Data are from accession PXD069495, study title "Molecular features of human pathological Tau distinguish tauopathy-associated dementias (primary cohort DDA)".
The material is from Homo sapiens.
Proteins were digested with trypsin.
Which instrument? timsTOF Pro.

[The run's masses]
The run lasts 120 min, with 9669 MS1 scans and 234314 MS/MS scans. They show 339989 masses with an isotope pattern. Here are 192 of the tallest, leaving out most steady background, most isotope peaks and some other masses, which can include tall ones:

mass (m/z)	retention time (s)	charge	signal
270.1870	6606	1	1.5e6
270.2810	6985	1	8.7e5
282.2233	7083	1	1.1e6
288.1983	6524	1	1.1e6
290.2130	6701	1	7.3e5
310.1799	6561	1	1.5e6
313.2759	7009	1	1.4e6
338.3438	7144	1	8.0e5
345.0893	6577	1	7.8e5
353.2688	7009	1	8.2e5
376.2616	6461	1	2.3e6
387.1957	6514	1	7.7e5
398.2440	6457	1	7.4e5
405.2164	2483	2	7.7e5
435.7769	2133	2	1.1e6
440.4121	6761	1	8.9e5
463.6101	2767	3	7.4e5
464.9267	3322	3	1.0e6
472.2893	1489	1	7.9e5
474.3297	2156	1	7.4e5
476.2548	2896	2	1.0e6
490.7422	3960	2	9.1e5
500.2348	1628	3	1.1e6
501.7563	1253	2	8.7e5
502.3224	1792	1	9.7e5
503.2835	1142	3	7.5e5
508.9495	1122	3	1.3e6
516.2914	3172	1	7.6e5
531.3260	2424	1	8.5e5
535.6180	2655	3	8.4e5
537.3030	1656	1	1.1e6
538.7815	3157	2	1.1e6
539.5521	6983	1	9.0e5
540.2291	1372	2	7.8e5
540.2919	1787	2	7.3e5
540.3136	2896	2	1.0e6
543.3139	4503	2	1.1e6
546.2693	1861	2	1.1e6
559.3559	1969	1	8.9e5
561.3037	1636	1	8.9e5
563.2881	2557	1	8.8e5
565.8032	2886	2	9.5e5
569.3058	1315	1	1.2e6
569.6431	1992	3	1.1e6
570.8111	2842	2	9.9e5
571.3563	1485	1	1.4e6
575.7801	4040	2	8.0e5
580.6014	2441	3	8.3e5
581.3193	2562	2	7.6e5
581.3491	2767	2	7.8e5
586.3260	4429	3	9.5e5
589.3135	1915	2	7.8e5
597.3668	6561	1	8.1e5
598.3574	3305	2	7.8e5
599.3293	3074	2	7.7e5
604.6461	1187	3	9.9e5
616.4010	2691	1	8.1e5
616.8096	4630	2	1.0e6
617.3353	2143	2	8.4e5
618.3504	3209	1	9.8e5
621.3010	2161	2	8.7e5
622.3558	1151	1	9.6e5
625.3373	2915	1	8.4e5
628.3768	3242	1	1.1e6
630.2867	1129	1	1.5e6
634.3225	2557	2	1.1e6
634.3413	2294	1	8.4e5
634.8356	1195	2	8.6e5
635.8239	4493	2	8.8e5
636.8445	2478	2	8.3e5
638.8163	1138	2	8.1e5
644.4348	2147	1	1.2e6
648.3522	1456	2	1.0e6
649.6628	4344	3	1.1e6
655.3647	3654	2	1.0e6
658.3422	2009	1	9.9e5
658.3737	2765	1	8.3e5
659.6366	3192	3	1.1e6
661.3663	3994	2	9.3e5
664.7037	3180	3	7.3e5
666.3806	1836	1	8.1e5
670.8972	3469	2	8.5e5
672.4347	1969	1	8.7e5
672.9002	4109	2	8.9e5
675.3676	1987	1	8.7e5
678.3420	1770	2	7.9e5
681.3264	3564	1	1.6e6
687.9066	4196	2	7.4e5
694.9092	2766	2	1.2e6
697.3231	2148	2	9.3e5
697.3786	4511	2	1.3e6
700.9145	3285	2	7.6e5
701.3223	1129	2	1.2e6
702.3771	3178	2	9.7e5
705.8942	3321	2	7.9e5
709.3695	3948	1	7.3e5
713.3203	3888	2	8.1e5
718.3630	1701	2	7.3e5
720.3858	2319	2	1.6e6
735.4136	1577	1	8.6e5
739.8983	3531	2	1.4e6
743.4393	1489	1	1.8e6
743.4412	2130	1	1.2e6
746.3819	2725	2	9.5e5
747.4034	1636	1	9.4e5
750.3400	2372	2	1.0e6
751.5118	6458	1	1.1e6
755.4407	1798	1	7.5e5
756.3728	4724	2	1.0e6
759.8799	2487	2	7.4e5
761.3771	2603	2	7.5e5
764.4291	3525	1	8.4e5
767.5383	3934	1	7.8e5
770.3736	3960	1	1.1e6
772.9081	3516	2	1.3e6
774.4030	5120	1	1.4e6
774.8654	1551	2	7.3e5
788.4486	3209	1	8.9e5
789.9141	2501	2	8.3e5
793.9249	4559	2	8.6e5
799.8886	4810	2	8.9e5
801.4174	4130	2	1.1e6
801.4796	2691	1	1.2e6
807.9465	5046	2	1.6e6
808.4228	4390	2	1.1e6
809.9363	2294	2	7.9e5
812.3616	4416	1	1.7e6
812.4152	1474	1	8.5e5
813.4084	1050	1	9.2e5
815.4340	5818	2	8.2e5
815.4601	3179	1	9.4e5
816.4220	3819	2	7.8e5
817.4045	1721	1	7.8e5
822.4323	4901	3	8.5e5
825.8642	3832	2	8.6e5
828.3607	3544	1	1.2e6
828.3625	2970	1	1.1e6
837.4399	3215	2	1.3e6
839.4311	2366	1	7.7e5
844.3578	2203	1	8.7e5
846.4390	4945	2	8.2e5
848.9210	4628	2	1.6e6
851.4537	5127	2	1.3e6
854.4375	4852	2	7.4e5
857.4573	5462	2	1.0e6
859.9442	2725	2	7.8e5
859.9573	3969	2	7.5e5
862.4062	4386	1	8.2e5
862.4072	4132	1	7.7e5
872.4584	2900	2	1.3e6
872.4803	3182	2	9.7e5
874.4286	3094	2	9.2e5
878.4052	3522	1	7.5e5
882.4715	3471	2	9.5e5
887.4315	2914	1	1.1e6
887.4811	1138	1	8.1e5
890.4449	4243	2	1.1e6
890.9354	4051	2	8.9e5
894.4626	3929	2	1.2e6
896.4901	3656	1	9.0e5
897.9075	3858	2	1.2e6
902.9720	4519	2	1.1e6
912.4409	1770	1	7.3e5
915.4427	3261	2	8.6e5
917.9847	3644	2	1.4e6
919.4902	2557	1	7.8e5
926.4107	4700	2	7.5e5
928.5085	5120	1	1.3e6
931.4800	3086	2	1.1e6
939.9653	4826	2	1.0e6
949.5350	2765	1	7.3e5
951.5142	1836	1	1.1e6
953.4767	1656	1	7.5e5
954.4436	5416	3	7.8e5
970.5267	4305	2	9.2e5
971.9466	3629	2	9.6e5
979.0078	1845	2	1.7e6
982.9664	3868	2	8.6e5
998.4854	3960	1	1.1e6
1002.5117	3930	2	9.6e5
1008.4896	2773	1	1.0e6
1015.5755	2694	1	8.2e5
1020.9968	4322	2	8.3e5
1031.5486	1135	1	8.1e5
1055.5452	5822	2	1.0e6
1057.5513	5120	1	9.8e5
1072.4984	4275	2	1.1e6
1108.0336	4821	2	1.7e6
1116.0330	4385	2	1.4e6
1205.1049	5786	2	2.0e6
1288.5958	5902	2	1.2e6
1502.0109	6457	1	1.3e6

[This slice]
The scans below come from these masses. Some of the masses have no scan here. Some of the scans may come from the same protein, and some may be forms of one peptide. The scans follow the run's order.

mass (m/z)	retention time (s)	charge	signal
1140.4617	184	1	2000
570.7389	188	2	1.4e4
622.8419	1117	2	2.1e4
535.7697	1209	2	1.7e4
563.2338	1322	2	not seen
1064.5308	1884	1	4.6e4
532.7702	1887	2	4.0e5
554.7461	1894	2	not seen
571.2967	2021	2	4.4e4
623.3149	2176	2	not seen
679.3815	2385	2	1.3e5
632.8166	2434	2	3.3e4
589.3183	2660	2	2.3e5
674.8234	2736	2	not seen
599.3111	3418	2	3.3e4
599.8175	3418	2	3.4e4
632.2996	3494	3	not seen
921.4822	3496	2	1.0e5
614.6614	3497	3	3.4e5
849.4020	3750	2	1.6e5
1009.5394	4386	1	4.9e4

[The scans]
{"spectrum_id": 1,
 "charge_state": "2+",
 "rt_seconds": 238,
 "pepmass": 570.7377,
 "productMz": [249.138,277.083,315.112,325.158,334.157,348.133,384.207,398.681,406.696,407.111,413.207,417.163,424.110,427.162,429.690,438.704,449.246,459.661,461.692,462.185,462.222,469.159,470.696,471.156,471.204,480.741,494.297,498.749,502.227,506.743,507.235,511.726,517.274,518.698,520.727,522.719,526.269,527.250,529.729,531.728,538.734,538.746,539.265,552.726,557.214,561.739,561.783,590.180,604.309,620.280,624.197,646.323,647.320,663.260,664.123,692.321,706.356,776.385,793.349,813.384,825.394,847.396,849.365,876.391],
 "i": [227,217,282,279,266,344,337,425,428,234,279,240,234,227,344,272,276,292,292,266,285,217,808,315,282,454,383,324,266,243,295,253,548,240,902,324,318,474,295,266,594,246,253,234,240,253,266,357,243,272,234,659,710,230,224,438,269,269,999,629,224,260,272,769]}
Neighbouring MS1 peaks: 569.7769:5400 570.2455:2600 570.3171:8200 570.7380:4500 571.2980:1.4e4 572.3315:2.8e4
Explained peaks: y4 (517.274), y5 (646.323), y6 (793.349), y7++ (470.696), b5 (624.197), y7-CH4SO (876.391), y7-H2O++ (461.692), y7-NH3++ (462.185), precursor-CH4SO++ (538.734), precursor-H2O++ (561.739)
Rank 1: AEM[+15.9949]M[+15.9949]ELNDR (high)
Source protein: Glial fibrillary acidic protein (GFAP, P14136)

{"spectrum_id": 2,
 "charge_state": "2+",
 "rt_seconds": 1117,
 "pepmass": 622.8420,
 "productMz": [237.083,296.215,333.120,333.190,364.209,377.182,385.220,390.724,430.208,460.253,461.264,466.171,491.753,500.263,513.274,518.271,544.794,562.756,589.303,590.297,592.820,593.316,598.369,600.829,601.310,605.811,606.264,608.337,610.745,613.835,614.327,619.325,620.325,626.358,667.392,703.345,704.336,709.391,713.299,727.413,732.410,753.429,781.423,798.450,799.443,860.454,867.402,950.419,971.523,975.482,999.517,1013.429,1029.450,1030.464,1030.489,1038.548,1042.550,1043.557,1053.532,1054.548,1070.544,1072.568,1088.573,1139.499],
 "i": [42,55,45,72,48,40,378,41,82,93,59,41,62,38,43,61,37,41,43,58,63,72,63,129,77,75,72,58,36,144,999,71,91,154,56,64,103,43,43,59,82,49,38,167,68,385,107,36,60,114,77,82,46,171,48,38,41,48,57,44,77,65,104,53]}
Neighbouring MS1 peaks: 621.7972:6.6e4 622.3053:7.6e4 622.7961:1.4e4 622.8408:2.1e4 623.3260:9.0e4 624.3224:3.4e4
Explained peaks: y3 (333.190), y5 (518.271), y6 (619.325), y7 (732.410), y8 (860.454), y9 (975.482), y10 (1088.573), y10++ (544.794), b3 (385.220), b4 (513.274), b5 (626.358), b6 (727.413), b6++ (364.209), b7 (798.450), b9 (999.517), b9++ (500.263), b10 (1070.544), y4-NH3 (430.208), y6-H2O (601.310), b6-H2O (709.391), b7-NH3 (781.423), b7-H2O++ (390.724), b9-NH3++ (491.753), b10-NH3 (1053.532), a5 (598.369), a9 (971.523), precursor-H2O++ (613.835), precursor-NH3++ (614.327)
Rank 1: RLDQLTANSAR (high)
Source protein: Glial fibrillary acidic protein (GFAP, P14136)

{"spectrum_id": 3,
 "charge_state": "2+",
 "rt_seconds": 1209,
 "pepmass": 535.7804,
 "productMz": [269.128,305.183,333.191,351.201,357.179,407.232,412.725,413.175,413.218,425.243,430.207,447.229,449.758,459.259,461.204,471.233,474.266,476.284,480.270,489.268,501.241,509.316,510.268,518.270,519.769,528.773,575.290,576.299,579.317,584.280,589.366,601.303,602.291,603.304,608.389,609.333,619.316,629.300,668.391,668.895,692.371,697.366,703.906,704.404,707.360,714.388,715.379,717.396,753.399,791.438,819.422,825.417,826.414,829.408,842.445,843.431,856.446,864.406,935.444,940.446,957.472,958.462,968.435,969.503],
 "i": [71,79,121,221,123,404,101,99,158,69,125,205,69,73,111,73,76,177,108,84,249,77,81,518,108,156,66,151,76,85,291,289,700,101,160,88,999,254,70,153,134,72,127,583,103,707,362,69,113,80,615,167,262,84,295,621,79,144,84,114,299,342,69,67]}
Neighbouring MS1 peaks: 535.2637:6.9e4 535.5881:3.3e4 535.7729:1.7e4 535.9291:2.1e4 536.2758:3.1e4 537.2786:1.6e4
Explained peaks: y3 (333.191), y4 (447.229), y5 (518.270), y6 (601.303), y7 (714.388), y8 (842.445), y9 (957.472), b3 (357.179), b8 (825.417), y4-NH3 (430.207), y5-NH3 (501.241), y6-NH3 (584.280), y7-NH3 (697.366), y8-H2O++ (412.725), y8-NH3++ (413.218), y9-NH3 (940.446)
Rank 1: LDQLT[-18.0106]ANSAR (medium)
Source protein: Glial fibrillary acidic protein (GFAP, P14136), if the peptide is right

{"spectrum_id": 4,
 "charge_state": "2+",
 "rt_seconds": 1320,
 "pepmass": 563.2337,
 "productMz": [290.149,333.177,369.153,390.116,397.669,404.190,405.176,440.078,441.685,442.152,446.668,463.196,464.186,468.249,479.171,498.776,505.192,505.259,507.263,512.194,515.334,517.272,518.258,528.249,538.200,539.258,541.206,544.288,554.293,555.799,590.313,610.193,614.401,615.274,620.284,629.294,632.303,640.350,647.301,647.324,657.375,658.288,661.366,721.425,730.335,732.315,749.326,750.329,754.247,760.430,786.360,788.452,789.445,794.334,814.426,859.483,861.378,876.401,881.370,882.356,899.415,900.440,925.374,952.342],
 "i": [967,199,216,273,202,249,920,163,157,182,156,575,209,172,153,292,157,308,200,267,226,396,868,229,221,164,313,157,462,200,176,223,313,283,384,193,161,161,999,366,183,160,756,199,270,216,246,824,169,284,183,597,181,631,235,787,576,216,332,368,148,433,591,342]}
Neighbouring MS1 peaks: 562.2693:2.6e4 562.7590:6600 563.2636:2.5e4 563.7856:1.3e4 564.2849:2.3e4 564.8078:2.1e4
Explained peaks: y2 (290.149), y3 (405.176), y4 (518.258), y5 (647.301), y6 (794.334), y6++ (397.669), y7 (925.374), y7++ (463.196), b4 (479.171), y5-H2O (629.294), y6-CH4SO (730.335), y7-CH4SO (861.378)
Rank 1: AEMM[+15.9949]ELN[+0.9840]DR (high)
Source protein: Glial fibrillary acidic protein (GFAP, P14136)

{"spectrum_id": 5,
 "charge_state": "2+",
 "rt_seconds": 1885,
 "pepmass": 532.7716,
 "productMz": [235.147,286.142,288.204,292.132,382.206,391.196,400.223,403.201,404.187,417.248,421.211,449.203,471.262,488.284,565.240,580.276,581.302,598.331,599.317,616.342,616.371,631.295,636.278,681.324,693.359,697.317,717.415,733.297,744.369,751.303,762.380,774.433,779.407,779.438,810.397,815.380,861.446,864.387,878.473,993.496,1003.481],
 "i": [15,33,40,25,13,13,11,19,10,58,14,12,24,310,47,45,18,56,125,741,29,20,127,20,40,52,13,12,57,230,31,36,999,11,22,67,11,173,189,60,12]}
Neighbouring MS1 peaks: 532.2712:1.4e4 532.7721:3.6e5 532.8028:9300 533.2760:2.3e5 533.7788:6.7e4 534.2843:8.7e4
Explained peaks: y2 (288.204), y3 (417.248), y4 (488.284), y5 (616.342), y6 (779.407), y7 (878.473), y8 (993.496), b3 (286.142), b4 (449.203), y3-NH3 (400.223), y4-NH3 (471.262), y5-H2O (598.331), y5-NH3 (599.317), y6-NH3 (762.380), y7-NH3 (861.446), a4 (421.211), int YQ (292.132), int VYQ (391.196)
Rank 1: ADVYQAELR (high)
Source protein: Glial fibrillary acidic protein (GFAP, P14136)

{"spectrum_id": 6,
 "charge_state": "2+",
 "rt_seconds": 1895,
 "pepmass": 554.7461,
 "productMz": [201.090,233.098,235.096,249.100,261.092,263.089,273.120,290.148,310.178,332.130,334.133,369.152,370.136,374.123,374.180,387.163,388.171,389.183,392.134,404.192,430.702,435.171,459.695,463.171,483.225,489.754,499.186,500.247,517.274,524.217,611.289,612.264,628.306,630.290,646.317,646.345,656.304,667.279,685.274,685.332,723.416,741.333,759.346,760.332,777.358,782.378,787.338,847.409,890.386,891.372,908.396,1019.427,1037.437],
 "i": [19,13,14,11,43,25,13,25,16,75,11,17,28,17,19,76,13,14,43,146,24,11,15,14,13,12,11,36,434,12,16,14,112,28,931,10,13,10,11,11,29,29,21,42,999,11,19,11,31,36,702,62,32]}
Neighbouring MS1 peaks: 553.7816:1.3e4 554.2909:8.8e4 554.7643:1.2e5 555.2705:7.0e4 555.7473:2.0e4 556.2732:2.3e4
Against scan 4, this peptide measures about 16.98 Da lighter. Shared peaks include that scan's y2. Moved by the same mass, divided by the ion's charge: that scan's y6 to 777.358, y6++ to 389.183, y7 to 908.396.
Explained peaks: y2 (290.148), y3 (404.192), y4 (517.274), y5 (646.317), y6 (777.358), y6++ (389.183), y7 (908.396), y8 (1037.437), b2 (201.090), b3 (332.130), b4 (463.171), y2-NH3 (273.120), y3-NH3 (387.163), y4-NH3 (500.247), y5-H2O (628.306), y6-H2O (759.346), y6-NH3 (760.332), y7-H2O (890.386), y7-NH3 (891.372), y8-H2O (1019.427), a4 (435.171), int EM-CO (233.098), int MM-CO (235.096), int EM (261.092), int MM (263.089), int EMM-H2O (374.123), int EMM (392.134)
Rank 1: AEMMELNDR (high)
Source protein: Glial fibrillary acidic protein (GFAP, P14136)

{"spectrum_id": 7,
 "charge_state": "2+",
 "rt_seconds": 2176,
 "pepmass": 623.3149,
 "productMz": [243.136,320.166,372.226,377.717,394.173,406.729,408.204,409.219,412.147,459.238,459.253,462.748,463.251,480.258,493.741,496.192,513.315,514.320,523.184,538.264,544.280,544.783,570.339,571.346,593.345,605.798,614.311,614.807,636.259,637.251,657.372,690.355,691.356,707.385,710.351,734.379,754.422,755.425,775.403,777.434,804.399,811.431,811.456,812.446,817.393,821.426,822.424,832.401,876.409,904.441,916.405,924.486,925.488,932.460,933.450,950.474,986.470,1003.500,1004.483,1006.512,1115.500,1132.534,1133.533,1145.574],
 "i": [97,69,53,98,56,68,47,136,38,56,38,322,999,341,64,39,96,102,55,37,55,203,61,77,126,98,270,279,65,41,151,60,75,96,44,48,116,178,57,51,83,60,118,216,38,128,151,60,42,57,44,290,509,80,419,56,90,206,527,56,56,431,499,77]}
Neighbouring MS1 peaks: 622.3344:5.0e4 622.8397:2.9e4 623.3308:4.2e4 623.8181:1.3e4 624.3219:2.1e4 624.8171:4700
Explained peaks: y3 (409.219), y4 (480.258), y5 (593.345), y6 (707.385), y7 (821.426), y8 (932.460), y9 (1003.500), y10 (1132.534), b2 (243.136), y6-NH3 (690.355), y7-NH3 (804.399), y9-NH3 (986.470), y9-NH3++ (493.741), y10-NH3 (1115.500), b6-NH3 (636.259), precursor-H2O++ (614.311), precursor-NH3++ (614.807), y10 iso1 (1133.533)
Rank 1: LEAE[-18.0106]NNLAAYR (low)
Source protein: Glial fibrillary acidic protein (GFAP, P14136), if the peptide is right

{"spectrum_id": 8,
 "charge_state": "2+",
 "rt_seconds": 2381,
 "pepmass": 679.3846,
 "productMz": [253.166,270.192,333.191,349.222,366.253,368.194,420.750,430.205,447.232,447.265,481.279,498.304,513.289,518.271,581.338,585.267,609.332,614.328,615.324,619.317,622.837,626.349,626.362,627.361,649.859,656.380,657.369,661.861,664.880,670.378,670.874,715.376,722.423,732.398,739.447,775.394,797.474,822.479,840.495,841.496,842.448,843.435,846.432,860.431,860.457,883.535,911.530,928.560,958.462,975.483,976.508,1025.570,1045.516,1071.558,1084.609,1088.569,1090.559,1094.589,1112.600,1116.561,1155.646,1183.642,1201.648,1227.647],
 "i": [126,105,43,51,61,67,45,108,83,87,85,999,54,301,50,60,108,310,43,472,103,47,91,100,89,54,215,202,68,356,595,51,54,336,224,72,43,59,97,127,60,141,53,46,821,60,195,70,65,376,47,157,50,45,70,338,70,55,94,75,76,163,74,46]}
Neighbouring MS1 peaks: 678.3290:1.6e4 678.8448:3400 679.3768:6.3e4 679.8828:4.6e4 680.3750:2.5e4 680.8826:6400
Compared with scan 2, this peptide measures about 113.09 Da heavier. The peaks in common include that scan's y3, y5, y6, y7, y8, y9 and y10. Moved by the same mass, divided by the ion's charge: scan 2's b3 to 498.304 (b4 here), b4 to 626.362 (b5 here), b5 to 739.447 (b6 here), b6 to 840.495 (b7 here), b6++ to 420.750 (b7++ here).
Explained peaks: y3 (333.191), y4 (447.232), y5 (518.271), y6 (619.317), y7 (732.398), y8 (860.457), y9 (975.483), y10 (1088.569), y11++ (622.837), b2 (270.192), b4 (498.304), b5 (626.362), b6 (739.447), b7 (840.495), b7++ (420.750), b8 (911.530), b9 (1025.570), b9++ (513.289), b10 (1112.600), b11 (1183.642), y4-NH3 (430.205), y7-NH3 (715.376), y8-H2O (842.448), y8-NH3 (843.435), y9-NH3 (958.462), y11-NH3 (1227.647), y11-NH3++ (614.328), b2-NH3 (253.166), b3-NH3 (366.253), b4-NH3 (481.279), b5-NH3 (609.332), b6-NH3 (722.423), b7-H2O (822.479), b8-H2O++ (447.265), b10-H2O (1094.589), a8 (883.535), a10 (1084.609), a11 (1155.646), precursor-H2O++ (670.378), precursor-NH3++ (670.874)
Rank 1: LRLDQLTANSAR (high)
Source protein: Glial fibrillary acidic protein (GFAP, P14136)

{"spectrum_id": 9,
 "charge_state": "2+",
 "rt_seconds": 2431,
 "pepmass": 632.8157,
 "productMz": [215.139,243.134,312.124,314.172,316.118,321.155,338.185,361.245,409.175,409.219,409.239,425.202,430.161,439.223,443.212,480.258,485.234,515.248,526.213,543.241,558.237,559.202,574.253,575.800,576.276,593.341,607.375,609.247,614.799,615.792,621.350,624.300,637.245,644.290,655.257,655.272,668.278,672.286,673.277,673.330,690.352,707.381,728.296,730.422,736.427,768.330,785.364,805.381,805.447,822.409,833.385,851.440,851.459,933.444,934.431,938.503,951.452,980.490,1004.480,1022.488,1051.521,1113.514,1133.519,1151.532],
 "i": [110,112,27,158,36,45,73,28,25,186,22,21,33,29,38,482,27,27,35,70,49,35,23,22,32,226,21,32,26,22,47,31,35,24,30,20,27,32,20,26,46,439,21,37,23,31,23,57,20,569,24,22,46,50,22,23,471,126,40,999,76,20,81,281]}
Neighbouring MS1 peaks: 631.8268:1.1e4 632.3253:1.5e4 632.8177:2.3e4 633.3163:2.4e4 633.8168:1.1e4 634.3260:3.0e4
Explained peaks: y2 (338.185), y3 (409.219), y4 (480.258), y5 (593.341), y6 (707.381), y7 (822.409), y8 (951.452), y9 (1022.488), y10 (1151.532), y10++ (576.276), b2 (243.134), b3 (314.172), b4 (443.212), b5 (558.237), b6 (672.286), b7 (785.364), y2-NH3 (321.155), y6-NH3 (690.352), y7-NH3 (805.381), y8-H2O (933.444), y8-NH3 (934.431), y9-H2O (1004.480), y10-H2O (1133.519), b4-H2O (425.202), b6-NH3 (655.257), b7-NH3 (768.330), a2 (215.139), a6 (644.290), precursor-NH3++ (624.300)
Rank 1: LEAEN[+0.9840]NLAAYR (high)
Source protein: Glial fibrillary acidic protein (GFAP, P14136)

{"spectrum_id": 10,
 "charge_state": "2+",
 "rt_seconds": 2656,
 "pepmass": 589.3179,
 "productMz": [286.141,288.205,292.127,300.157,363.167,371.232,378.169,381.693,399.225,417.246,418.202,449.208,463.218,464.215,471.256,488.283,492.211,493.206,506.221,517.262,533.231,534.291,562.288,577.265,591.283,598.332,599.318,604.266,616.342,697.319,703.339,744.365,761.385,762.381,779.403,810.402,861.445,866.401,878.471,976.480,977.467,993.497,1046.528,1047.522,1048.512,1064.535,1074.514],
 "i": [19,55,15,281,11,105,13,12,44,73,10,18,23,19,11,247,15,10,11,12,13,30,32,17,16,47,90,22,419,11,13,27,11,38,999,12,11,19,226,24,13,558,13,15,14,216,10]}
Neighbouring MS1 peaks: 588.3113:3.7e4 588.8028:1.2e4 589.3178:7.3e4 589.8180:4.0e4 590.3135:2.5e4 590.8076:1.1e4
Against scan 5, this peptide measures about 113.09 Da heavier. Recurring here: scan 5's y2, y3, y4, y5, y6, y7 and y8. Moved by the same mass: that scan's b3 to 399.225 (b4 here), b4 to 562.288 (b5 here).
Explained peaks: y2 (288.205), y3 (417.246), y4 (488.283), y5 (616.342), y6 (779.403), y7 (878.471), y8 (993.497), y9 (1064.535), b3 (300.157), b4 (399.225), b5 (562.288), b7 (761.385), y4-NH3 (471.256), y5-H2O (598.332), y5-NH3 (599.318), y6-NH3 (762.381), y6-NH3++ (381.693), y7-NH3 (861.445), y8-NH3 (976.480), y9-H2O (1046.528), y9-NH3 (1047.522), b7-NH3 (744.365), a4 (371.232), a5 (534.291), int ADV (286.141), int YQ (292.127), int YQA (363.167), int DVY (378.169), int YQAE (492.211), int DVYQ (506.221)
Rank 1: LADVYQAELR (high)
Source protein: Glial fibrillary acidic protein (GFAP, P14136)

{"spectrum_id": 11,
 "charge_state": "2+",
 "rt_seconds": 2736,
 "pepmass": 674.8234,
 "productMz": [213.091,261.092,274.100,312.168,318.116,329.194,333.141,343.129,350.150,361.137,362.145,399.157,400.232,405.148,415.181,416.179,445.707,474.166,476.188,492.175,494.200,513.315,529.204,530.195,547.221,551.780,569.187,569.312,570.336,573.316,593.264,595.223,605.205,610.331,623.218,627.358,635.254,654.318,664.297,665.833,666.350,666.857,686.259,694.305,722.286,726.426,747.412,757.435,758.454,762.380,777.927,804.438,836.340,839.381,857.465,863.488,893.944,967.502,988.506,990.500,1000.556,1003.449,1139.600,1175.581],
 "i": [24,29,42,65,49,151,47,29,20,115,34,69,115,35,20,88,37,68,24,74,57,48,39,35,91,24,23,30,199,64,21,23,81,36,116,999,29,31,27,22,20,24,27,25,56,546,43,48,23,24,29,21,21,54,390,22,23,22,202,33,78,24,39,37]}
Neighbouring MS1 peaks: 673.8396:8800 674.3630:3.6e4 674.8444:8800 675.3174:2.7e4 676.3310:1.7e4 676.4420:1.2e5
Explained peaks: y3 (329.194), y4 (400.232), y5 (513.315), y6 (570.336), y7 (627.358), y8 (726.426), y9 (857.465), y10 (988.506), b4 (361.137), b5 (492.175), b6 (623.218), b7 (722.286), y3-NH3 (312.168), y7-NH3 (610.331), b4-H2O (343.129), b5-H2O (474.166), b6-H2O (605.205), a4 (333.141), a6 (595.223), int EM (261.092)
Rank 1: SSGEMMVGGLAPGR (high)
Source protein: Glial fibrillary acidic protein (GFAP, P14136)

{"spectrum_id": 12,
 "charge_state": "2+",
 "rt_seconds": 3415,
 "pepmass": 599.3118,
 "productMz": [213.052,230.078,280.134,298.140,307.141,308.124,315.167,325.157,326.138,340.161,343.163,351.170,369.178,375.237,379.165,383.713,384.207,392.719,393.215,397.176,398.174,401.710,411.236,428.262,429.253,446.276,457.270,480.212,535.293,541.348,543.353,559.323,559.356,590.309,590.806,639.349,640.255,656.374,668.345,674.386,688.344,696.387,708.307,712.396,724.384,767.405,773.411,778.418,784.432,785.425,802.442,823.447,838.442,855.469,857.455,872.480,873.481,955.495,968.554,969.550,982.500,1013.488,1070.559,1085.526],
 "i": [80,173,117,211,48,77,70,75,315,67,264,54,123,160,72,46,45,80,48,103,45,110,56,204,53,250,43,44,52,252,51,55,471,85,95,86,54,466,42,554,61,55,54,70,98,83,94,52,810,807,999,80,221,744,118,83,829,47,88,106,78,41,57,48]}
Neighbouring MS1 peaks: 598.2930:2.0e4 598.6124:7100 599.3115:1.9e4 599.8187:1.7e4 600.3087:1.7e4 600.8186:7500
Explained peaks: none made
Rank 1: unassigned

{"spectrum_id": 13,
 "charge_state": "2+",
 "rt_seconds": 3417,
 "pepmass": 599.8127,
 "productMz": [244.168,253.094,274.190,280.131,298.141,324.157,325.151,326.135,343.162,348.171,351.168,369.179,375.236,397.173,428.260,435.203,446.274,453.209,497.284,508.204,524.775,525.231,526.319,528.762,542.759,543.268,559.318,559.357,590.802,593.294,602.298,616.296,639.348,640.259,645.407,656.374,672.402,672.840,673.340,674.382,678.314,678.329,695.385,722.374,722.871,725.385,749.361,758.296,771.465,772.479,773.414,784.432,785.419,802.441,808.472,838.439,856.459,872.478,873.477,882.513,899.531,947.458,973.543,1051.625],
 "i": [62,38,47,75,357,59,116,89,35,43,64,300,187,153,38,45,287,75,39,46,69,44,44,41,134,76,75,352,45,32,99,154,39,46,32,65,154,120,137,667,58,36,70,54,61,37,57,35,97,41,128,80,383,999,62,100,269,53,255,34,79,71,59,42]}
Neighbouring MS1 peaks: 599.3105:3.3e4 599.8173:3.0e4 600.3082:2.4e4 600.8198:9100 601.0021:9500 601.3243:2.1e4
Explained peaks: y2 (274.190), y3 (375.236), y4 (446.274), y5 (559.357), y6 (674.382), y7 (802.441), y8 (873.477), b3 (326.135), b4 (397.173), b5 (525.231), b6 (640.259), y4-H2O (428.260), y6-H2O (656.374), y7-H2O (784.432), y7-NH3 (785.419), y8-NH3 (856.459), b5-NH3 (508.204), a3 (298.141), a4 (369.179), precursor-H2O++ (590.802)
Rank 1: DN[-17.0265]LAQDLATVR (medium)
Source protein: Glial fibrillary acidic protein (GFAP, P14136), if the peptide is right

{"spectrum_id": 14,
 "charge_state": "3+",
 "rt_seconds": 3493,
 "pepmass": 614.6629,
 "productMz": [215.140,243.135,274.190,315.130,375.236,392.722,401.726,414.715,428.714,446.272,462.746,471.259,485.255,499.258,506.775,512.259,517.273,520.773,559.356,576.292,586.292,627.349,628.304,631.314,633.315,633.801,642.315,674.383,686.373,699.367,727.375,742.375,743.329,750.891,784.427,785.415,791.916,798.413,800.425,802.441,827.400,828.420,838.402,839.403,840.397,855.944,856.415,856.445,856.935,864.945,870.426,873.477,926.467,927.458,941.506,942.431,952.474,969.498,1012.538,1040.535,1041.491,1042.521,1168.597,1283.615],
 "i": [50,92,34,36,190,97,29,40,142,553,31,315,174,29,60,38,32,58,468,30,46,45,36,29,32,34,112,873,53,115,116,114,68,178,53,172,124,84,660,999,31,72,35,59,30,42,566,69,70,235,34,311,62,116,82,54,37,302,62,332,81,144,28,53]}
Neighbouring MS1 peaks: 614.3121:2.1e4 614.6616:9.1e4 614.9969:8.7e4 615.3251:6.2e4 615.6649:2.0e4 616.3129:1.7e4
Explained peaks: y2 (274.190), y3 (375.236), y4 (446.272), y5 (559.356), y6 (674.383), y7 (802.441), y7++ (401.726), y8 (873.477), y12++ (686.373), y13++ (750.891), y14++ (800.425), y15++ (864.945), b2 (243.135), b5 (627.349), b6 (742.375), b7 (856.415), b7++ (428.714), b8 (969.498), b8++ (485.255), b9 (1040.535), b9++ (520.773), b10 (1168.597), b11 (1283.615), b11++ (642.315), y7-H2O (784.427), y7-NH3 (785.415), y7-H2O++ (392.722), y8-NH3 (856.445), y14-NH3++ (791.916), y15-H2O++ (855.944), b7-H2O (838.402), b8-NH3 (952.474), b9-NH3++ (512.259), b10-NH3++ (576.292), b11-H2O++ (633.315), b11-NH3++ (633.801), a2 (215.140), a7 (828.420), a8 (941.506), a9 (1012.538), int AQD (315.130)
Rank 1: LEVERDNLAQDLATVR (high)
Source protein: Glial fibrillary acidic protein (GFAP, P14136)

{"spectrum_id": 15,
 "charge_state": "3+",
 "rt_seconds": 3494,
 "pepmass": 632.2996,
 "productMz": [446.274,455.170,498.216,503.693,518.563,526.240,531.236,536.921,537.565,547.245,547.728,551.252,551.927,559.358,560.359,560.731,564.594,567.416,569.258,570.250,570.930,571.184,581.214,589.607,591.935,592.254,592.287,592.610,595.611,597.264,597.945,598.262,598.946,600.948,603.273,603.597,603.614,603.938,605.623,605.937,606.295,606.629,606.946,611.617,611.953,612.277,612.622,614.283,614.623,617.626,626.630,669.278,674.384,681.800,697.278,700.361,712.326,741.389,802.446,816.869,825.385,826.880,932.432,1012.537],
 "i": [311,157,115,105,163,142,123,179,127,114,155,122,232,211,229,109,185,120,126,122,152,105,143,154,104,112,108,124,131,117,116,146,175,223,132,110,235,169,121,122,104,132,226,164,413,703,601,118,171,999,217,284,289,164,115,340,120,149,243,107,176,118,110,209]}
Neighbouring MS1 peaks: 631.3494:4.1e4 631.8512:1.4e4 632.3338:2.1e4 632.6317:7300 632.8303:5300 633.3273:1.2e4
Explained peaks: y4 (446.274), y5 (559.358), y6 (674.384), y7 (802.446), y14++ (826.880), b7++ (455.170), precursor-NH3+++ (626.630)
Rank 1: LEVERDNLAQDLATVR and an iron(III) ion in place of three protons (+52.911 Da), position not fixed by the fragments (low)
Source protein: Glial fibrillary acidic protein (GFAP, P14136), if the peptide is right

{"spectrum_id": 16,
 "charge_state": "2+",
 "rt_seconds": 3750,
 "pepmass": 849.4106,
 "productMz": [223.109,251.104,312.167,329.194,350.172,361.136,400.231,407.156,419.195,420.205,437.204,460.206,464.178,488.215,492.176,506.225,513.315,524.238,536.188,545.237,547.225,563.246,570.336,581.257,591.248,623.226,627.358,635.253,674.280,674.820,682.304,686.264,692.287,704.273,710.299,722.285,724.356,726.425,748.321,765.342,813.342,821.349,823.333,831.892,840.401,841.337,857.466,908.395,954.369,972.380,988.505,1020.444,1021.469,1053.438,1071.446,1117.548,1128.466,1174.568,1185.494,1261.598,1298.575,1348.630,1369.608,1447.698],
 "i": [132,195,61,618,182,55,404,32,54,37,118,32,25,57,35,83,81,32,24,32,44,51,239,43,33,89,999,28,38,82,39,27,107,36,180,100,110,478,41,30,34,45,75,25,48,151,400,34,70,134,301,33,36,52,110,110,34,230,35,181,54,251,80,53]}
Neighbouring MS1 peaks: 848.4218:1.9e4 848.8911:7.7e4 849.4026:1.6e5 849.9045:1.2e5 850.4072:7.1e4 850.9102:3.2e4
Compared with scan 11, this peptide measures about 349.17 Da heavier. The peaks in common include scan 11's y3, y4, y5, y6, y7, y8, y9 and y10. Shifted by that mass: scan 11's b4 to 710.299 (b7 here), b5 to 841.337 (b8 here), b6 to 972.380 (b9 here), b7 to 1071.446 (b10 here).
Explained peaks: y3 (329.194), y4 (400.231), y5 (513.315), y6 (570.336), y7 (627.358), y8 (726.425), y9 (857.466), y10 (988.505), y11 (1117.548), y12 (1174.568), y13 (1261.598), y14 (1348.630), y14++ (674.820), y15 (1447.698), y15++ (724.356), b2 (251.104), b3 (350.172), b4 (437.204), b5 (524.238), b6 (581.257), b7 (710.299), b8 (841.337), b9 (972.380), b10 (1071.446), b11 (1128.466), b12 (1185.494), b13 (1298.575), b14 (1369.608), y3-NH3 (312.167), b4-H2O (419.195), b5-H2O (506.225), b6-H2O (563.246), b7-H2O (692.287), b8-H2O (823.333), b9-H2O (954.369), b10-H2O (1053.438), a2 (223.109), a7 (682.304), a8 (813.342), precursor-H2O++ (840.401), int SSGE (361.136)
Rank 1: SYVSSGEMMVGGLAPGR (high)
Source protein: Glial fibrillary acidic protein (GFAP, P14136)

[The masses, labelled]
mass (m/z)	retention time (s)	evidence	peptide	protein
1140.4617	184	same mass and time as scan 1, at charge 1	AEM[+15.9949]M[+15.9949]ELNDR	GFAP
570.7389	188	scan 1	AEM[+15.9949]M[+15.9949]ELNDR	GFAP
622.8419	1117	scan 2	RLDQLTANSAR	GFAP
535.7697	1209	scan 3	LDQLT[-18.0106]ANSAR (uncertain)	GFAP, if the peptide is right
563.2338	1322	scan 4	AEMM[+15.9949]ELN[+0.9840]DR	GFAP
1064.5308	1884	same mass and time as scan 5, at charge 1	ADVYQAELR	GFAP
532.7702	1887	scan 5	ADVYQAELR	GFAP
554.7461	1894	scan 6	AEMMELNDR	GFAP
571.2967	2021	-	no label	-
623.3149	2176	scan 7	LEAE[-18.0106]NNLAAYR (uncertain)	GFAP, if the peptide is right
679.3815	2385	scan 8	LRLDQLTANSAR	GFAP
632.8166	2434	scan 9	LEAEN[+0.9840]NLAAYR	GFAP
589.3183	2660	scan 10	LADVYQAELR	GFAP
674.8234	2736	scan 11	SSGEMMVGGLAPGR	GFAP
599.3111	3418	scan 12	no label	-
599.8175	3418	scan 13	DN[-17.0265]LAQDLATVR (uncertain)	GFAP, if the peptide is right
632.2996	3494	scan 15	LEVERDNLAQDLATVR with an iron(III) ion in place of three protons (+52.911 Da); the site is not settled (only a guess)	GFAP, if the peptide is right
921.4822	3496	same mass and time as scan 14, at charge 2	LEVERDNLAQDLATVR	GFAP
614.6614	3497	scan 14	LEVERDNLAQDLATVR	GFAP
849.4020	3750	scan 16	SYVSSGEMMVGGLAPGR	GFAP
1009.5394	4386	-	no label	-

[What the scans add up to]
- Scans 1, 2, 4, 5, 6, 8, 9, 10, 11, 14 and 16: 9 peptides of Glial fibrillary acidic protein (GFAP, P14136). These scans cover residues 13-29, 71-79, 112-121, 125-152 and 163-173 of its 432 residues. Scans 3, 7, 13 and 15 may belong here too.